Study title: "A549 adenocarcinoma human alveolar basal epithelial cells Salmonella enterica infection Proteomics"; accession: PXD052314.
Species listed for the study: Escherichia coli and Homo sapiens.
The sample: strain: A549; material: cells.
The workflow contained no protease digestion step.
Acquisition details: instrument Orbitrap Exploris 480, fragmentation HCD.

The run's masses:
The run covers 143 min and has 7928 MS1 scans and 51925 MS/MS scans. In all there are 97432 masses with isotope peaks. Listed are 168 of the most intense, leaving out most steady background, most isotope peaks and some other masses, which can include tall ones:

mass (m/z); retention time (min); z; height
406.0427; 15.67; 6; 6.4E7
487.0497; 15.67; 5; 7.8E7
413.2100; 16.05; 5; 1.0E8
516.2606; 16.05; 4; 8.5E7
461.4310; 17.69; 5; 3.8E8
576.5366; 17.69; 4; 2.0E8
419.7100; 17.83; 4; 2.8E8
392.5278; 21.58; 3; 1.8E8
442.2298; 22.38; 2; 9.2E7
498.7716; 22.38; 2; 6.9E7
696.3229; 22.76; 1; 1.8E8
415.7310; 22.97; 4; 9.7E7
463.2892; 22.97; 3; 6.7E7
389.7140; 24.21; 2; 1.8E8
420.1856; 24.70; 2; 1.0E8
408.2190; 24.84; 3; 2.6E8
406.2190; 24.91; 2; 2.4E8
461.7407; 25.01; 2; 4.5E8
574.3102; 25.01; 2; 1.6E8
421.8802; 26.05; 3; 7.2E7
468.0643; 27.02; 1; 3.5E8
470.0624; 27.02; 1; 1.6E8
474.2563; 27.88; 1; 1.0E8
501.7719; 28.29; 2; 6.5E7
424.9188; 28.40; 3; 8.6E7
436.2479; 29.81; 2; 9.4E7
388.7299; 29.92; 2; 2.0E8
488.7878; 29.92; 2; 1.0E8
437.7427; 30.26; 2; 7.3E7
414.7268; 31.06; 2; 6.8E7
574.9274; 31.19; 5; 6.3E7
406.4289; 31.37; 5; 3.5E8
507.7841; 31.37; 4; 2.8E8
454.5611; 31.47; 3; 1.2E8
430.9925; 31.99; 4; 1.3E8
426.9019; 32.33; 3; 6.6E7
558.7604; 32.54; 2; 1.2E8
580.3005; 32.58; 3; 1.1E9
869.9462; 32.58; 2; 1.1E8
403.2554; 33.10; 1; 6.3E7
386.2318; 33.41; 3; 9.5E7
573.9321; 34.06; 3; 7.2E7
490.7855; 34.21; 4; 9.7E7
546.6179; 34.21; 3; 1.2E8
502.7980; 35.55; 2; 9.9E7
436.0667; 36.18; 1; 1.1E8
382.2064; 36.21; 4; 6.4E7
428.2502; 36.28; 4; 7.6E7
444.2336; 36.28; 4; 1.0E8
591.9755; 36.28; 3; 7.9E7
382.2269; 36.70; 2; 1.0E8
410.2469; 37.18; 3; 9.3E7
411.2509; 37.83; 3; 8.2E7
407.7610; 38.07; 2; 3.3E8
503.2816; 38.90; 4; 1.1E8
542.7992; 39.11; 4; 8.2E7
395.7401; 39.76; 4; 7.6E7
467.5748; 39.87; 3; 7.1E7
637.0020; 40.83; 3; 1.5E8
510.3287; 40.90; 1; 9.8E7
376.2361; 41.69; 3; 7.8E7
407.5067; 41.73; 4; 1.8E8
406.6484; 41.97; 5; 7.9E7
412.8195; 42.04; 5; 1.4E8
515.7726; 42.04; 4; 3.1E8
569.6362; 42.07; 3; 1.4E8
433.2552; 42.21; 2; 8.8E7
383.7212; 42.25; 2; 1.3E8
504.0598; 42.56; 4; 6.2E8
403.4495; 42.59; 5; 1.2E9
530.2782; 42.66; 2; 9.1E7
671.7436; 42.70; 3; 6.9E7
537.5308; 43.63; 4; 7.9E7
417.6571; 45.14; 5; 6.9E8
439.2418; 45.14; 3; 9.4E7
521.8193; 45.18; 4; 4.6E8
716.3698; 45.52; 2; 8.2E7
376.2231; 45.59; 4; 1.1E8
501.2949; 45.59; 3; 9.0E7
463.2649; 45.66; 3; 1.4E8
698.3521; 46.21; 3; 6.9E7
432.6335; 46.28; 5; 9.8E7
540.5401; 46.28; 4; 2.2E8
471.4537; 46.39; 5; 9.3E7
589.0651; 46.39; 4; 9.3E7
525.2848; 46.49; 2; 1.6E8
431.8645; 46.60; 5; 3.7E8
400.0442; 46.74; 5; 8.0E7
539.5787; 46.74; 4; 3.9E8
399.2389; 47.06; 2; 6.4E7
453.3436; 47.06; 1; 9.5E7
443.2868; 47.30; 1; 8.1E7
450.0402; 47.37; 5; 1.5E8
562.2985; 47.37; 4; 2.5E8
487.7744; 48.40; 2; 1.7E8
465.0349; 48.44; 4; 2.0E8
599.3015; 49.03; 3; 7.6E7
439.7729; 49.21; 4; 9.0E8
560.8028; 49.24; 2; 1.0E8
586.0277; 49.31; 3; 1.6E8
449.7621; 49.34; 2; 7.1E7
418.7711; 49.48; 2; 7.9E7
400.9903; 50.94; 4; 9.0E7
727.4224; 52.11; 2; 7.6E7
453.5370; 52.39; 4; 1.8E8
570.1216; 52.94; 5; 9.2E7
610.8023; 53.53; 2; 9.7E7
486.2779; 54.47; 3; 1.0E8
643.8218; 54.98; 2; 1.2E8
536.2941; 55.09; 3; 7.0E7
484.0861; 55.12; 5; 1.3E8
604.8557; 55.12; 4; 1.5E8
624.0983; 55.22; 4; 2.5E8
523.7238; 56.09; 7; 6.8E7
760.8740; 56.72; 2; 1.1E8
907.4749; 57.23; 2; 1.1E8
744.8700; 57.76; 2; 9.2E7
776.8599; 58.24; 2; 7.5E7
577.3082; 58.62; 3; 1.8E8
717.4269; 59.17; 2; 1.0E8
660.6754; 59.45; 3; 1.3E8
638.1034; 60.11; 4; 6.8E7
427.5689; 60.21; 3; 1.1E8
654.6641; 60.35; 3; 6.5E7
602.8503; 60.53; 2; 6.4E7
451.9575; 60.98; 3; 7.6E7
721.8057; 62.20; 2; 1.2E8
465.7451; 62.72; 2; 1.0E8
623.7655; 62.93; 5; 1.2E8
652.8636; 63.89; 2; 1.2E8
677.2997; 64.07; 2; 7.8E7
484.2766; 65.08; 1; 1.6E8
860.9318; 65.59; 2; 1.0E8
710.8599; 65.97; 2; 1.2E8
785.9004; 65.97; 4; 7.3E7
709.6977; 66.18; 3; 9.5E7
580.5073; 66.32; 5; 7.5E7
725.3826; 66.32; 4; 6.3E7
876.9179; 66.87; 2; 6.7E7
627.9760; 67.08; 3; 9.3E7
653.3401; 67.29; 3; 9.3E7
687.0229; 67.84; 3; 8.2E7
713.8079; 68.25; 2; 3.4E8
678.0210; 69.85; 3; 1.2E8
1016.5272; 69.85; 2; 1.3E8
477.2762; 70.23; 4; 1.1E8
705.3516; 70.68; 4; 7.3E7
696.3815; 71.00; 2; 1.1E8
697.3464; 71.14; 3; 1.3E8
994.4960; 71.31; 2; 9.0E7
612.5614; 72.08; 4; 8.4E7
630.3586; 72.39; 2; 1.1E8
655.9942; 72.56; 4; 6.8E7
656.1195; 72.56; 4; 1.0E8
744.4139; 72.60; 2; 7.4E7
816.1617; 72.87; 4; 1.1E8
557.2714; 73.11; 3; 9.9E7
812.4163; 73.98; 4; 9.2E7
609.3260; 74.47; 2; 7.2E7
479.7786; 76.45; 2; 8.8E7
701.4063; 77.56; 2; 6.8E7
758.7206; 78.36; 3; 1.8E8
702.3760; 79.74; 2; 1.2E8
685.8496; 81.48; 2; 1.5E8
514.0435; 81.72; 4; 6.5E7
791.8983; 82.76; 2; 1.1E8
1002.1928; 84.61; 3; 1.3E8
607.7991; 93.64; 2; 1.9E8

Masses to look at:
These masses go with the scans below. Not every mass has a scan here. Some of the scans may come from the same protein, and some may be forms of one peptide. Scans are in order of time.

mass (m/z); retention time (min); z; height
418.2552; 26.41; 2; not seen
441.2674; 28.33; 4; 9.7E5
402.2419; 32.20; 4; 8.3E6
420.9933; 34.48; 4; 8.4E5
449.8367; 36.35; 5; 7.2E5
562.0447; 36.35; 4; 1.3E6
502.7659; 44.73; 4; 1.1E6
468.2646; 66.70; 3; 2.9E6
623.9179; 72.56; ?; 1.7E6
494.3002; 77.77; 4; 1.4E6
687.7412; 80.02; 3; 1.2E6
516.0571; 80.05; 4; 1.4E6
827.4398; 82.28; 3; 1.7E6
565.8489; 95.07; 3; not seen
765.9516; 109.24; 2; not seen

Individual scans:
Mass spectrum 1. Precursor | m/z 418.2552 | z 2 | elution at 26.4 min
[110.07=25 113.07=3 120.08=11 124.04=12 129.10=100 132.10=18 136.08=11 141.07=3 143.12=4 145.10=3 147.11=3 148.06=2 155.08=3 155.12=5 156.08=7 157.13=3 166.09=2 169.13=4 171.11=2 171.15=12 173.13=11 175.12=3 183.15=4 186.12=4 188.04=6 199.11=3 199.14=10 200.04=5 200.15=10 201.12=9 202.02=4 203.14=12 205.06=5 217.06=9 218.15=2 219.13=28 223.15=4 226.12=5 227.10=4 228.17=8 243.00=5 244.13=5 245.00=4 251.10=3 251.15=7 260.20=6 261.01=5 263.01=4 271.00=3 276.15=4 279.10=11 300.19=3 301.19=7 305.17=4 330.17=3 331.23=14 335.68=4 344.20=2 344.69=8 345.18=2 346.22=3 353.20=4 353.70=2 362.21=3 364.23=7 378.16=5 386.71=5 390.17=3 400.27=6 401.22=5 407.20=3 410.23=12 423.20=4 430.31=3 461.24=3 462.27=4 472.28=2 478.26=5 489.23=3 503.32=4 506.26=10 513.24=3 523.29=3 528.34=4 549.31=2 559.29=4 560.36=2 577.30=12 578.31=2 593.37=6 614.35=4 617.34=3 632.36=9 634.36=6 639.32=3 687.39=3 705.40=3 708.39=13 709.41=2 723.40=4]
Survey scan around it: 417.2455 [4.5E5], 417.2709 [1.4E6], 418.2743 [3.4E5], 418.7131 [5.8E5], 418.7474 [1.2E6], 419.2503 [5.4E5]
Putative IDs:
  KGGYVIKA - moderate, 70%
Protein: Phenylalanine--tRNA ligase beta subunit (FARSB, Q9NSD9), if the peptide is right
Interpreted peaks:
136.08  imm Y
186.12  b2
201.12  y2-NH3
218.15  y2
226.12  b3-NH3
331.23  y3
430.31  y4
593.37  y5

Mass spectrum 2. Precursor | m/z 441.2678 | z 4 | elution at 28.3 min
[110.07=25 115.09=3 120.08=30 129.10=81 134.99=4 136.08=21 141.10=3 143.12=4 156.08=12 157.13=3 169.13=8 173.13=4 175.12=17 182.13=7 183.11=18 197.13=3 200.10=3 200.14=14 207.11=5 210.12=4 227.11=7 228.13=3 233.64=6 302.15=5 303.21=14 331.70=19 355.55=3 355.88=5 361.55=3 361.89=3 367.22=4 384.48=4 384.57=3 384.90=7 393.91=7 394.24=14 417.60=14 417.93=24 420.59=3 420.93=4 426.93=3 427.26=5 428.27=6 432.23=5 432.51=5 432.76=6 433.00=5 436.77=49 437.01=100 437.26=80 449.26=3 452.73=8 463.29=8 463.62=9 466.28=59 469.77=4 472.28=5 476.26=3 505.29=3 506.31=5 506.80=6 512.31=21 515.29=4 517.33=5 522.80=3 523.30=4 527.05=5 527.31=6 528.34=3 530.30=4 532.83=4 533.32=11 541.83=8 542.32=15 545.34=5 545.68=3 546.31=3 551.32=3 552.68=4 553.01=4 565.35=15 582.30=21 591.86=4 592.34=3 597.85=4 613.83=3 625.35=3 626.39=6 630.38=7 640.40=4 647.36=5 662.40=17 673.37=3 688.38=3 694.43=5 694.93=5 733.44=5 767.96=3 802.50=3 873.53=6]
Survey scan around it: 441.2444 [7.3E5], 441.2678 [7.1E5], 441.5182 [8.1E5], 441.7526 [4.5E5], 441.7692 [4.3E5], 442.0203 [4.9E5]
Putative IDs:
  QVFKERIKAPVYKR - very strong, 99%
Protein: Phenylalanine--tRNA ligase beta subunit (FARSB, Q9NSD9)
Interpreted peaks:
120.08  imm F
136.08  imm Y
169.13  int(PV-CO)
175.12  y1
197.13  int(PV)
200.14  a2
210.12  b2-H2O
228.13  b2
233.64  y3++
303.21  y2
331.70  y5++
367.22  y6++
384.48  y12++++
420.59  y10+++
436.77  parent-H2O++++
437.01  parent-NH3++++
437.26  parent-NH3++++ 13C
449.26  y3-NH3
463.29  y11+++
463.62  y11+++ 13C
466.28  y3
506.31  b8-H2O++
506.80  b8-NH3++
512.31  y12+++
541.83  b9-H2O++
542.32  b9-NH3++
545.34  y13+++
565.35  y4
630.38  y10++
662.40  y5
694.43  y11++
694.93  y11++ 13C
733.44  y6
767.96  y12++

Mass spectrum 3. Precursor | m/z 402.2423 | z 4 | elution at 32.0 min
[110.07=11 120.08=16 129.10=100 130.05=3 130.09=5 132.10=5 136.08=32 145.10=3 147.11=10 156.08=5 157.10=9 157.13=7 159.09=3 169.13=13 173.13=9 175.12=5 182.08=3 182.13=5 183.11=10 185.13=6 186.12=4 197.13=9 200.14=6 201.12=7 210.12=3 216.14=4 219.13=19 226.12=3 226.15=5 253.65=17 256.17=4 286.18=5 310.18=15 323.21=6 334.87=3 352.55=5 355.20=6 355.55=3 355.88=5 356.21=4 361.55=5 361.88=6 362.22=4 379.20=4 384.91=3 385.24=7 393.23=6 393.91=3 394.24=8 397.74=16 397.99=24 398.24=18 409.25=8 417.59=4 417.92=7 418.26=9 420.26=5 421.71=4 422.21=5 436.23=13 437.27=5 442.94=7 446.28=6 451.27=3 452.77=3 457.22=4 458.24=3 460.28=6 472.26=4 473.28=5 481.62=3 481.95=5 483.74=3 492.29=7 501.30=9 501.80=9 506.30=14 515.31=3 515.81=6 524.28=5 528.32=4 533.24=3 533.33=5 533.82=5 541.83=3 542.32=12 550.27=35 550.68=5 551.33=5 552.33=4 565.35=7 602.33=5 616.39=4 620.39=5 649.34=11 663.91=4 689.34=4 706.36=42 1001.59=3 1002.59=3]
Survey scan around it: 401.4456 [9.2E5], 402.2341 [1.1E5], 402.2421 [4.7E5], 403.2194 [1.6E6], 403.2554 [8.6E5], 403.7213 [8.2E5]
Compared with scan 2, the neutral mass is about 156.10 Da lighter. Moved by the same mass, divided by the ion's charge: scan 2's y2 to 147.11 (y1 here), y3 to 310.18 (y2 here), y4 to 409.25 (y3 here), y5 to 506.30 (y4 here), y5++ to 253.65 (y4++ here).
Putative IDs:
  QVFKERIKAPVYK - very strong, 99%
Protein: Phenylalanine--tRNA ligase beta subunit (FARSB, Q9NSD9)
Interpreted peaks:
120.08  imm F
129.10  y1-H2O
130.09  y1-NH3
136.08  imm Y
147.11  y1
200.14  a2
210.12  b2-H2O
253.65  y4++
310.18  y2
397.74  parent-H2O++++
397.99  parent-NH3++++
398.24  parent-NH3++++ 13C
409.25  y3
451.27  b7++
460.28  y11+++
506.30  y4
515.31  b8++
541.83  b9-H2O++
542.32  b9-NH3++
552.33  y9++
616.39  y10++
Probable second peptide in the scan: VGVNGFGR [z=2] - b2 157.10, y1 175.12, b3 256.17, y4 436.23, y6 649.34, y7 706.36

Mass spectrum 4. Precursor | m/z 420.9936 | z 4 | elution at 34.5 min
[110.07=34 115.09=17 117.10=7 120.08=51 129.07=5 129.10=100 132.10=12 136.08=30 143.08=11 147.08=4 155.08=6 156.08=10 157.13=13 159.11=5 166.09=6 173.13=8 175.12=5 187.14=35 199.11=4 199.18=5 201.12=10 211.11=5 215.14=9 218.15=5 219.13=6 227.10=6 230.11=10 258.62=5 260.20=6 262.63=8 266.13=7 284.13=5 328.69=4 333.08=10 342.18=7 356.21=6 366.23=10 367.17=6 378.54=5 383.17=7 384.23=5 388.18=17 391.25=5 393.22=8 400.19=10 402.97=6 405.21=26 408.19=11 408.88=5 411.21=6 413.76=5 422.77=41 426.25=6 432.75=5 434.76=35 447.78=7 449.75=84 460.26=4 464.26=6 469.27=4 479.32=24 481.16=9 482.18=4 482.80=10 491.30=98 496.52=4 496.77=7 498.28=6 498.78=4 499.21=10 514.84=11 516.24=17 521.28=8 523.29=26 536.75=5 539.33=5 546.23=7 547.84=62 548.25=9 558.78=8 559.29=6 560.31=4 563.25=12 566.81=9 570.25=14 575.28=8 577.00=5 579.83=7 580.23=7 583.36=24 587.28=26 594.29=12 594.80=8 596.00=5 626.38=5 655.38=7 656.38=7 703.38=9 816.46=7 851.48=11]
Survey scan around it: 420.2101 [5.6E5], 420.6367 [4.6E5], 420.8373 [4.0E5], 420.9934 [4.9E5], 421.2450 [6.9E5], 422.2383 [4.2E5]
Putative IDs:
  KGSDQAIITLRVRSH - very strong, 99%
Protein: Basigin (BSG, P35613)
Interpreted peaks:
110.07  imm H
156.08  y1
258.62  b5++
342.18  b7-NH3++
384.23  y6++
388.18  b4
426.25  y7-NH3++
434.76  y7++
491.30  y8++
498.28  y4
516.24  b5
539.33  y9-NH3++
547.84  y9++
559.29  a6
570.25  b6-NH3
583.36  y10++
587.28  b6

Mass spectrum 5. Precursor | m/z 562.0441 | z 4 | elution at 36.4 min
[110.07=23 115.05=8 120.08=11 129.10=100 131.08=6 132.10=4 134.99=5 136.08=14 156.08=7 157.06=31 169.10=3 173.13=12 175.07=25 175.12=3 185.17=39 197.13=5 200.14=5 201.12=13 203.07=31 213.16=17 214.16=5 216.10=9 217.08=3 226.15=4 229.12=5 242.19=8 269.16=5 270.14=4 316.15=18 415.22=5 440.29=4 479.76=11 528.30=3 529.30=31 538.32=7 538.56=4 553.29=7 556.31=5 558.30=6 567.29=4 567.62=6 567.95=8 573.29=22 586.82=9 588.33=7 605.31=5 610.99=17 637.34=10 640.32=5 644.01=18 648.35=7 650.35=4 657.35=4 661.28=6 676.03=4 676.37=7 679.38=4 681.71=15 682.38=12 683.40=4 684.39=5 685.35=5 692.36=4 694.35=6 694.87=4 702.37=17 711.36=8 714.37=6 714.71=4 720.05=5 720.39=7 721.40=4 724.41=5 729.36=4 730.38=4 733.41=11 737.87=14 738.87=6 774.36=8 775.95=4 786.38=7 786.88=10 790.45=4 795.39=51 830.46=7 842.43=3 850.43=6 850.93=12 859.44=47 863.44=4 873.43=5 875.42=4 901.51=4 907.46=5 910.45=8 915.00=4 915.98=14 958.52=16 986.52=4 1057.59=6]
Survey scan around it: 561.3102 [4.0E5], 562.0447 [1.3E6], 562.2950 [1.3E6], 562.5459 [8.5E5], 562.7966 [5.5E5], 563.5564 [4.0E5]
Putative IDs:
  SDIVIKDSNTDVGAKNYRHL - very strong, 99%
Protein: Phenylalanine--tRNA ligase beta subunit (FARSB, Q9NSD9)
Interpreted peaks:
110.07  imm H
132.10  y1
136.08  imm Y
175.07  a2
185.17  int(IV-CO)
200.14  int(AK)
201.12  int(DI-CO)
203.07  b2
213.16  int(IV)
216.10  int(NT)
217.08  int(TD)
229.12  int(DI)
242.19  int(IK)
269.16  y2
316.15  b3
415.22  b4
479.76  y8++
528.30  b5
529.30  y9++
553.29  b16+++
573.29  y15+++
586.82  y10++
588.33  y4
610.99  y16+++
637.34  y11++
644.01  y17+++
681.71  y18+++
685.35  y5-NH3
694.35  y12++
702.37  y5
720.05  y19+++
729.36  y13-NH3++
737.87  y13++
786.38  y14-H2O++
786.88  y14-NH3++
795.39  y14++
830.46  y6
850.43  y15-H2O++
850.93  y15-NH3++
859.44  y15++
907.46  y16-NH3++
915.98  y16++
958.52  y8
1057.59  y9

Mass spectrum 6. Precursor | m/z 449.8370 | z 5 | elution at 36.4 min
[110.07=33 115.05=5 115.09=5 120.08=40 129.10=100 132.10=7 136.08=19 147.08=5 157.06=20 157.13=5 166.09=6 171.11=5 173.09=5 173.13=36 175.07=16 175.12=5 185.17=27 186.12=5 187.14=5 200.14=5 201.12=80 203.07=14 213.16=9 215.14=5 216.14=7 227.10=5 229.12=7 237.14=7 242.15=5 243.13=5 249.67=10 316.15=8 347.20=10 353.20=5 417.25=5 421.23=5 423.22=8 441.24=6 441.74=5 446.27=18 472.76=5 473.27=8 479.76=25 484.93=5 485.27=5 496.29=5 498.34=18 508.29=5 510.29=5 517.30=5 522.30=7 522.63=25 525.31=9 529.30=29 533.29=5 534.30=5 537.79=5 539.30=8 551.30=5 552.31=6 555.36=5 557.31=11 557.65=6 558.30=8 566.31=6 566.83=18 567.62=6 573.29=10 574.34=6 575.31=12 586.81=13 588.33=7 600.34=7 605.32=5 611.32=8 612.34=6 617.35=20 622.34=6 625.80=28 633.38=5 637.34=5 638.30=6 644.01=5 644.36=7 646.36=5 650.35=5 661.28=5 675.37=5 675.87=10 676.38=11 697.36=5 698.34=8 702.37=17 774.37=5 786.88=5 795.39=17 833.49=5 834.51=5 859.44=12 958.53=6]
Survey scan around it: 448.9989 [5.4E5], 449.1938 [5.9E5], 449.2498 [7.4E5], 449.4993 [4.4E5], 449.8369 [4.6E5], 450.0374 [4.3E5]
The same neutral mass as scan 5, in a different charge state and at about the same time. Shared peaks include scan 5's y8++, y9++, y10++, y11++, y14++, y15++, y15+++ and y17+++.
Putative IDs:
  SDIVIKDSNTDVGAKNYRHL - very strong, 99%
Protein: Phenylalanine--tRNA ligase beta subunit (FARSB, Q9NSD9)
Interpreted peaks:
110.07  imm H
132.10  y1
136.08  imm Y
175.07  a2
203.07  b2
316.15  b3
353.20  y9+++
479.76  y8++
510.29  b5-H2O
529.30  y9++
573.29  y15+++
586.81  y10++
588.33  y4
637.34  y11++
644.01  y17+++
702.37  y5
786.88  y14-NH3++
795.39  y14++
859.44  y15++
958.53  y8

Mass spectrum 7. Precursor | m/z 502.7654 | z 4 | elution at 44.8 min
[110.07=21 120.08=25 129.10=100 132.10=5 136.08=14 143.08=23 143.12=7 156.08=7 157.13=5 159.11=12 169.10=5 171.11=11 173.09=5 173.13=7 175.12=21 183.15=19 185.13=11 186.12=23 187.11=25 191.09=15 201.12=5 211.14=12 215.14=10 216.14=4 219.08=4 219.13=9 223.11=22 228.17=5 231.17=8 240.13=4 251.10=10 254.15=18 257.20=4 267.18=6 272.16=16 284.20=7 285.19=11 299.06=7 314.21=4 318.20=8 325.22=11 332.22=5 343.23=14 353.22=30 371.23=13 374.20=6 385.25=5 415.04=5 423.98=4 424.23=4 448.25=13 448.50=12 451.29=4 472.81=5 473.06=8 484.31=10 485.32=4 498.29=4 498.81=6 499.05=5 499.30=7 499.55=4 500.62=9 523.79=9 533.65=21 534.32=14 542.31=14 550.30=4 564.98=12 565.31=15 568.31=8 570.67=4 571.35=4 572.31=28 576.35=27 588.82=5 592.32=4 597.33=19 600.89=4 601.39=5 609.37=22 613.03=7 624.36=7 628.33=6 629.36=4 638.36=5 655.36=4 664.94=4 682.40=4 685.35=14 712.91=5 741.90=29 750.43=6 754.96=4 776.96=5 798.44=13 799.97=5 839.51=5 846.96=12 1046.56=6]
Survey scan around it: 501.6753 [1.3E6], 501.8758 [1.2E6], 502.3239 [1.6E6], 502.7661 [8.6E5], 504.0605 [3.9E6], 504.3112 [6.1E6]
Putative IDs:
  SMPPIINGDHSRITVNTR - strong, 90%
Protein: Phenylalanine--tRNA ligase beta subunit (FARSB, Q9NSD9)
Interpreted peaks:
110.07  imm H
175.12  y1
191.09  a2
219.08  b2
423.98  y15++++
424.23  y15++++ 13C
448.25  y16++++
448.50  y16++++ 13C
542.31  y9++
564.98  y15+++
565.31  y15+++ 13C
572.31  y5-H2O
597.33  y16+++
628.33  y11++
685.35  y12++
741.90  y13++
798.44  y14++
846.96  y15++

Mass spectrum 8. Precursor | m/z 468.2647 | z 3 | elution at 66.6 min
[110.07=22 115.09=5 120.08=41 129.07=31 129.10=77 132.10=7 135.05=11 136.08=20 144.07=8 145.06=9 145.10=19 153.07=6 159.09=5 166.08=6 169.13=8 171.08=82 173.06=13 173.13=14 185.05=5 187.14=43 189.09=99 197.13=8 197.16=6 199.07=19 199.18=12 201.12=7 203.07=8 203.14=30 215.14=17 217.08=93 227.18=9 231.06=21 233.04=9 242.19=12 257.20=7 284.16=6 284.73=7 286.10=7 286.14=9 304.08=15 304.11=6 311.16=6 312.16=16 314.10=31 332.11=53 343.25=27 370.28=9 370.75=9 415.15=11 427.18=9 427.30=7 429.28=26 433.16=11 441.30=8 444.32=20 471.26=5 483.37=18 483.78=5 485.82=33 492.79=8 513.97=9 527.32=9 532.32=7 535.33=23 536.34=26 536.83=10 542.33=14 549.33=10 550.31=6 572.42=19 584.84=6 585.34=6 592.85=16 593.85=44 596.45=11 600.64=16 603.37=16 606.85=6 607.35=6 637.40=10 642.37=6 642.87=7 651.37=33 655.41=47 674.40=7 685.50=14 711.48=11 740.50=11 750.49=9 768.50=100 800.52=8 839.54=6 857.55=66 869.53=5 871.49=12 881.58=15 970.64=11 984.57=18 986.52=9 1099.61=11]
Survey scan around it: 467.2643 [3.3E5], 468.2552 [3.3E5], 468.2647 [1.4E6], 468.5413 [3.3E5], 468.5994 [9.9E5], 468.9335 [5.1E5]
Putative IDs:
  TDDTIGDLKKLIA - very strong, 99%
Protein: Ubiquitin-like protein 5 (UBL5, Q9BZL1)
Interpreted peaks:
189.09  a2
199.07  b2-H2O
203.14  y2
217.08  b2
286.14  int(IGD)
304.11  a3
314.10  b3-H2O
332.11  b3
343.25  y6++
370.28  int(LKK)
415.15  b4-H2O
429.28  y8++
433.16  b4
444.32  y4
483.37  int(LKKL)
485.82  y9++
536.34  y10++
572.42  y5
584.84  y11-H2O++
585.34  y11-NH3++
593.85  y11++
642.37  y12-H2O++
642.87  y12-H2O++ 13C
651.37  y12++
685.50  y6
800.52  y7
839.54  y8-H2O
857.55  y8
970.64  y9

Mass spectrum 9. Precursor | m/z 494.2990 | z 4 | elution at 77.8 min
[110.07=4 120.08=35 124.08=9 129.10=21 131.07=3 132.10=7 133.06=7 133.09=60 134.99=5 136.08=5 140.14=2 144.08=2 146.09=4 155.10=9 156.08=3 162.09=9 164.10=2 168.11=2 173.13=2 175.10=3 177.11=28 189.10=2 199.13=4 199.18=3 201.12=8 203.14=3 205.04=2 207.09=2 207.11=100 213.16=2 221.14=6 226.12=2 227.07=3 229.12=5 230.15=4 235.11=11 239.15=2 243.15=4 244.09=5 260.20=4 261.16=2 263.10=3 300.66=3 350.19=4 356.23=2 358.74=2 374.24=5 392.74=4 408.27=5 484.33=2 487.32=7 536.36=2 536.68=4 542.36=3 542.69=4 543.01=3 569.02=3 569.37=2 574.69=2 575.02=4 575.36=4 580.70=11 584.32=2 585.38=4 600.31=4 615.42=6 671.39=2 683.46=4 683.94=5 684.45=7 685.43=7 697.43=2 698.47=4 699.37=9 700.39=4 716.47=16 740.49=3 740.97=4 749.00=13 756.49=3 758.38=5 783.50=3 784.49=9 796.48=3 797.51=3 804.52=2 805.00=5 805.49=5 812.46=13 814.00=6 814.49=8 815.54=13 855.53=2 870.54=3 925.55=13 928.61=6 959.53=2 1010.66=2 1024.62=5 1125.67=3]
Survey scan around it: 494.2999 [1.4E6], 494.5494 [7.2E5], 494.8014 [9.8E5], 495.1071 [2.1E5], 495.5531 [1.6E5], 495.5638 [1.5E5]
Putative IDs:
  SFDQTVRVLIVTKLNKI - very strong, 99%
Protein: Dynein axonemal assembly factor 10 (DNAAF10, Q96MX6)
Interpreted peaks:
120.08  imm F
132.10  y1
207.11  a2
235.11  b2
260.20  y2
358.74  y6++
374.24  y3
408.27  y7++
484.33  int(KLNK)
487.32  y4
542.36  y14+++
542.69  y14+++ 13C
580.70  y15+++
615.42  y5
671.39  b12-H2O++
698.47  y12++
716.47  y6
740.49  y13-NH3++
749.00  y13++
804.52  y14-NH3++
815.54  y7
870.54  y15++
928.61  y8

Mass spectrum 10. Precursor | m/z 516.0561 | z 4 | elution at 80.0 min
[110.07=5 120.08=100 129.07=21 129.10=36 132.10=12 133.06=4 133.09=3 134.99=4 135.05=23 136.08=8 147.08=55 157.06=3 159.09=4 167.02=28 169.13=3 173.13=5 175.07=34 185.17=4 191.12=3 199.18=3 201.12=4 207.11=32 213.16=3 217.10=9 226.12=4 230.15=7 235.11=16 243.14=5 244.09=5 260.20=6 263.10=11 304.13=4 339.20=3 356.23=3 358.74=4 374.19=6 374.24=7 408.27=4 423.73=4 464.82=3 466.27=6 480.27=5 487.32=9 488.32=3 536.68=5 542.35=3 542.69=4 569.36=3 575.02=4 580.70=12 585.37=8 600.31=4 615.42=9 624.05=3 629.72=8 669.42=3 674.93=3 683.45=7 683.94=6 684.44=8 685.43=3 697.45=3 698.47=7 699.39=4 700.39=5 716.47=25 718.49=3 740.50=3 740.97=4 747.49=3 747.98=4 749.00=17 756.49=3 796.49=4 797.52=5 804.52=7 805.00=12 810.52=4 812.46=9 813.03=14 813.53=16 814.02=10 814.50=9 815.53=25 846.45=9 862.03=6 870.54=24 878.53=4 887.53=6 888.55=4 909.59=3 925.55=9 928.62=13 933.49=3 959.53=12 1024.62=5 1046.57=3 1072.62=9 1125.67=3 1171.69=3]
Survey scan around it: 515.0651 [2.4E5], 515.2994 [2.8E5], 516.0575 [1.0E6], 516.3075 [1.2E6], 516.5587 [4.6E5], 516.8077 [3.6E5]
Relative to scan 9, this peptide measures about 87.03 Da heavier. The peaks in common include that scan's y7, y7++, y8, y12++, y13++, y14+++, y15++ and y15+++.
Putative IDs:
  SSFDQTVRVLIVTKLNKI - very strong, 99%
Protein: Dynein axonemal assembly factor 10 (DNAAF10, Q96MX6)
Interpreted peaks:
120.08  imm F
132.10  y1
147.08  a2
157.06  b2-H2O
173.13  int(TV-CO)
175.07  b2
185.17  int(VL-CO)
201.12  int(TV)
207.11  int(SF-CO)
213.16  int(VL)
217.10  int(SF-H2O)
230.15  int(TK)
235.11  int(SF)
243.14  int(NK)
244.09  int(DQ)
260.20  y2
263.10  int(FD)
304.13  b3-H2O
356.23  y3-H2O
358.74  y6++
374.24  y3
408.27  y7++
464.82  y8++
487.32  y4
542.35  y14+++
542.69  y14+++ 13C
580.70  y15+++
615.42  y5
629.72  y16+++
698.47  y12++
716.47  y6
749.00  y13++
797.52  y7-H2O
804.52  y14-NH3++
813.03  y14++
813.53  y14++ 13C
815.53  y7
862.03  y15-NH3++
870.54  y15++
928.62  y8

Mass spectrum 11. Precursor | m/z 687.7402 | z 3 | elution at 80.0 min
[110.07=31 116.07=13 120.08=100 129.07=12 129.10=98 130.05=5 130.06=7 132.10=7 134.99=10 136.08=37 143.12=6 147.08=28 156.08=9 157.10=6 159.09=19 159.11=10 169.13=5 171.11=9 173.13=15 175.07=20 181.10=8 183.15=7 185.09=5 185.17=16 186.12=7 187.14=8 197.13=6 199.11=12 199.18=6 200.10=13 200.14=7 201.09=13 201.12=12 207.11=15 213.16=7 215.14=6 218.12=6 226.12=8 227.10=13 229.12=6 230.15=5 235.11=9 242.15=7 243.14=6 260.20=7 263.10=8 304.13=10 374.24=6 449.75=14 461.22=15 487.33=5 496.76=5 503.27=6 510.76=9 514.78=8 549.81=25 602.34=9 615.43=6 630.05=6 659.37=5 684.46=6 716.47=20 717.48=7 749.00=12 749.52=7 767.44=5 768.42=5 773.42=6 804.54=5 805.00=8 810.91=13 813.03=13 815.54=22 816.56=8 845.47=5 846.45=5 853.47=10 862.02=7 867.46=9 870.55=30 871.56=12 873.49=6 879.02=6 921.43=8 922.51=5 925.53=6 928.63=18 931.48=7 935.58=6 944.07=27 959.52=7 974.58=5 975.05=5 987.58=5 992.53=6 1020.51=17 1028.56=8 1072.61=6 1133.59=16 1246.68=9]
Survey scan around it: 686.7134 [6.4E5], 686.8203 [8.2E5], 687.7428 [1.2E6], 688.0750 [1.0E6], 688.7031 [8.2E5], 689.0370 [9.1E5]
Same neutral mass as scan 10, in a different charge state and at about the same time. Recurring here: scan 10's y4, y5, y6, y7, y8, y13++, y14++ and y15++.
Putative IDs:
  SSFDQTVRVLIVTKLNKI - very strong, 99%
Protein: Dynein axonemal assembly factor 10 (DNAAF10, Q96MX6)
Interpreted peaks:
120.08  imm F
132.10  y1
147.08  a2
175.07  b2
260.20  y2
304.13  b3-H2O
374.24  y3
461.22  b8++
487.33  y4
510.76  b9++
615.43  y5
716.47  y6
749.00  y13++
813.03  y14++
815.54  y7
862.02  y15-NH3++
870.55  y15++
921.43  b8
928.63  y8
935.58  y16-NH3++
944.07  y16++
987.58  y17++
1020.51  b9
1133.59  b10
1246.68  b11

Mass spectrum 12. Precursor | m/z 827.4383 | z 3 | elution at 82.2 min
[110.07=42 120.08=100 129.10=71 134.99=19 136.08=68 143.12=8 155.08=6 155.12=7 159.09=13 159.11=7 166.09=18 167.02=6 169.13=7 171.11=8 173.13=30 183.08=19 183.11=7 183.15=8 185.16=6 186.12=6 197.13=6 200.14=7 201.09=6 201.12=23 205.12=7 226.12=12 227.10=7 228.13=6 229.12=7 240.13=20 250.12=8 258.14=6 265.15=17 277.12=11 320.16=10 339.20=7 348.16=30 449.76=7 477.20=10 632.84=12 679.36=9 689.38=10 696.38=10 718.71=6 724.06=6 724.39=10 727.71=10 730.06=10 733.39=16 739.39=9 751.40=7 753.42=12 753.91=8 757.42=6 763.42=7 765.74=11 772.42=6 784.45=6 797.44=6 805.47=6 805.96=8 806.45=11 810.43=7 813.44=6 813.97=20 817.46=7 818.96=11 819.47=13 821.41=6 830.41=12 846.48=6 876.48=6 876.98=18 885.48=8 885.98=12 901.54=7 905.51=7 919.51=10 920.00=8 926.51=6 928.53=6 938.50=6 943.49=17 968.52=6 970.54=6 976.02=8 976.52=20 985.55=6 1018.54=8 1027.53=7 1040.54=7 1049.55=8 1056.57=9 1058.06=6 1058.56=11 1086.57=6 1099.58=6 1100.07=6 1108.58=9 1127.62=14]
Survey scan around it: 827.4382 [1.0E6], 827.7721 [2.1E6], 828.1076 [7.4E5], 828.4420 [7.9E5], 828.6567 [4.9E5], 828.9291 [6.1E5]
Putative IDs:
  [Acetyl]-SAFEKPQIIAHIQKGFNYTVF - very strong, 99%
Protein: Dynein axonemal assembly factor 10 (DNAAF10, Q96MX6)
Interpreted peaks:
110.07  imm H
120.08  imm F
136.08  imm Y
166.09  y1
173.13  int(TV-CO)
183.08  b2-H2O
183.11  int(TV-H2O)
186.12  int(KG)
201.09  b2
201.12  int(TV)
226.12  int(PQ)
240.13  int(EK-H2O)
258.14  int(EK)
265.15  y2
277.12  int(FE)
320.16  a3
339.20  int(PQI)
348.16  b3
477.20  b4
632.84  b11++
689.38  b12++
753.42  b13++
817.46  b14++
830.41  b7
919.51  b16++
938.50  y16++
943.49  b8
976.52  b17++
1049.55  b18-NH3++
1056.57  b9
1058.06  b18++
1058.56  y18-NH3++
1099.58  b19-H2O++
1100.07  b19-NH3++
1108.58  b19++
1127.62  b10

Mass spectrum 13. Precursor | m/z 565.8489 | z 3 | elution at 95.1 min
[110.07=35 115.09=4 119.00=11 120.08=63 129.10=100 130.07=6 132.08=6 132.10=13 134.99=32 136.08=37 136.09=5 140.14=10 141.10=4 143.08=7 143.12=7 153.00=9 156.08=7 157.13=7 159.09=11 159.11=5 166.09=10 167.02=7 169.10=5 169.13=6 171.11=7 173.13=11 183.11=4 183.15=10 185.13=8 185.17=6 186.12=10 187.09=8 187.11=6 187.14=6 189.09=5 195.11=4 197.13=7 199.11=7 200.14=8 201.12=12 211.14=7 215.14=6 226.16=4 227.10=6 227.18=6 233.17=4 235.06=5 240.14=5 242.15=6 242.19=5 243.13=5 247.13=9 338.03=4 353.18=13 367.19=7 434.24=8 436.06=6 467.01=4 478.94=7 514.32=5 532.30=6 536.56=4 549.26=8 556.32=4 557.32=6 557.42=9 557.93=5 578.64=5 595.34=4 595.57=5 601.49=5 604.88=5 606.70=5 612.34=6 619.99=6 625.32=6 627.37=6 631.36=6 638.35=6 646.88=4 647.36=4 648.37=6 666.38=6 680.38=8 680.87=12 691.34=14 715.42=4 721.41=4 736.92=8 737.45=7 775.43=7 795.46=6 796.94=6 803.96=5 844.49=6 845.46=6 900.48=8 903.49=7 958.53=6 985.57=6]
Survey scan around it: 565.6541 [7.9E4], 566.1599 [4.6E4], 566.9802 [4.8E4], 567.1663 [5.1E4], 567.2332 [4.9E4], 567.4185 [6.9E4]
Putative IDs: not identified

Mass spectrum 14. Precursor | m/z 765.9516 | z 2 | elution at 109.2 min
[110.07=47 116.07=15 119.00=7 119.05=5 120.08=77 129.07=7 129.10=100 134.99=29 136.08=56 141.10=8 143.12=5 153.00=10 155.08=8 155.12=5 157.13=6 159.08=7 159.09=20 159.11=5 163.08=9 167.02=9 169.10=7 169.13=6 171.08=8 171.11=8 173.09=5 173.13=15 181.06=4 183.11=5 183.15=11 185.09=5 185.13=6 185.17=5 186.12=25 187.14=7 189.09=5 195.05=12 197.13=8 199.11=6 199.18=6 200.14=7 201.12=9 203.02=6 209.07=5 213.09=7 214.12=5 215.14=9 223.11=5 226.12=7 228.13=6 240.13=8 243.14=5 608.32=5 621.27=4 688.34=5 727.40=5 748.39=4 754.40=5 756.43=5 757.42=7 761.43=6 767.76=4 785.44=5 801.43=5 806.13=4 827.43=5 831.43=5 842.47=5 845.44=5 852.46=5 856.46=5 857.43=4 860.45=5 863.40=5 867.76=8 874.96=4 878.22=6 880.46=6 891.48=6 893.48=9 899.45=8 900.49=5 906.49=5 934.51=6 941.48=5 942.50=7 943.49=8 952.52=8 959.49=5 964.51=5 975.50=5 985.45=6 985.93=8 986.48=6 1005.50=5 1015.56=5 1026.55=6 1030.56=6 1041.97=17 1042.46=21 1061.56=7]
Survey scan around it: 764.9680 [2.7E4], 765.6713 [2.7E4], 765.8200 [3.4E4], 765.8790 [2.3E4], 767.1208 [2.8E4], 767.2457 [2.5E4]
Putative IDs: unassigned

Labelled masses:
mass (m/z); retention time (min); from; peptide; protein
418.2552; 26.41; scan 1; KGGYVIKA (uncertain); FARSB, if the peptide is right
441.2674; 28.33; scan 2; QVFKERIKAPVYKR; FARSB
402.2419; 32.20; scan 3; QVFKERIKAPVYK; FARSB
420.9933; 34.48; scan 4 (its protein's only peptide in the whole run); KGSDQAIITLRVRSH; BSG (rests on one peptide)
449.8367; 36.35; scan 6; SDIVIKDSNTDVGAKNYRHL; FARSB
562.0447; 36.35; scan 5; SDIVIKDSNTDVGAKNYRHL; FARSB
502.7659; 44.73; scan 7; SMPPIINGDHSRITVNTR; FARSB
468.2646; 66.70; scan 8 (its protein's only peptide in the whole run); TDDTIGDLKKLIA; UBL5 (rests on one peptide)
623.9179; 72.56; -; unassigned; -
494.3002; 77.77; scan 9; SFDQTVRVLIVTKLNKI; DNAAF10
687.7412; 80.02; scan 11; SSFDQTVRVLIVTKLNKI; DNAAF10
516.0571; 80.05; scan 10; SSFDQTVRVLIVTKLNKI; DNAAF10
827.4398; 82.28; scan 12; [Acetyl]-SAFEKPQIIAHIQKGFNYTVF; DNAAF10
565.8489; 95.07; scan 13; unassigned; -
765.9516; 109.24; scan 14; unassigned; -

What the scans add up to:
- Scans 2, 3, 5, 6 and 7: 4 peptides of Phenylalanine--tRNA ligase beta subunit (FARSB, Q9NSD9). These scans cover residues 85-98, 232-249 and 478-497 of its 589 residues. Scan 1 may belong here too.
- Scans 9, 10, 11 and 12: 3 peptides of Dynein axonemal assembly factor 10 (DNAAF10, Q96MX6). These scans cover residues 2-22 and 340-357 of its 357 residues.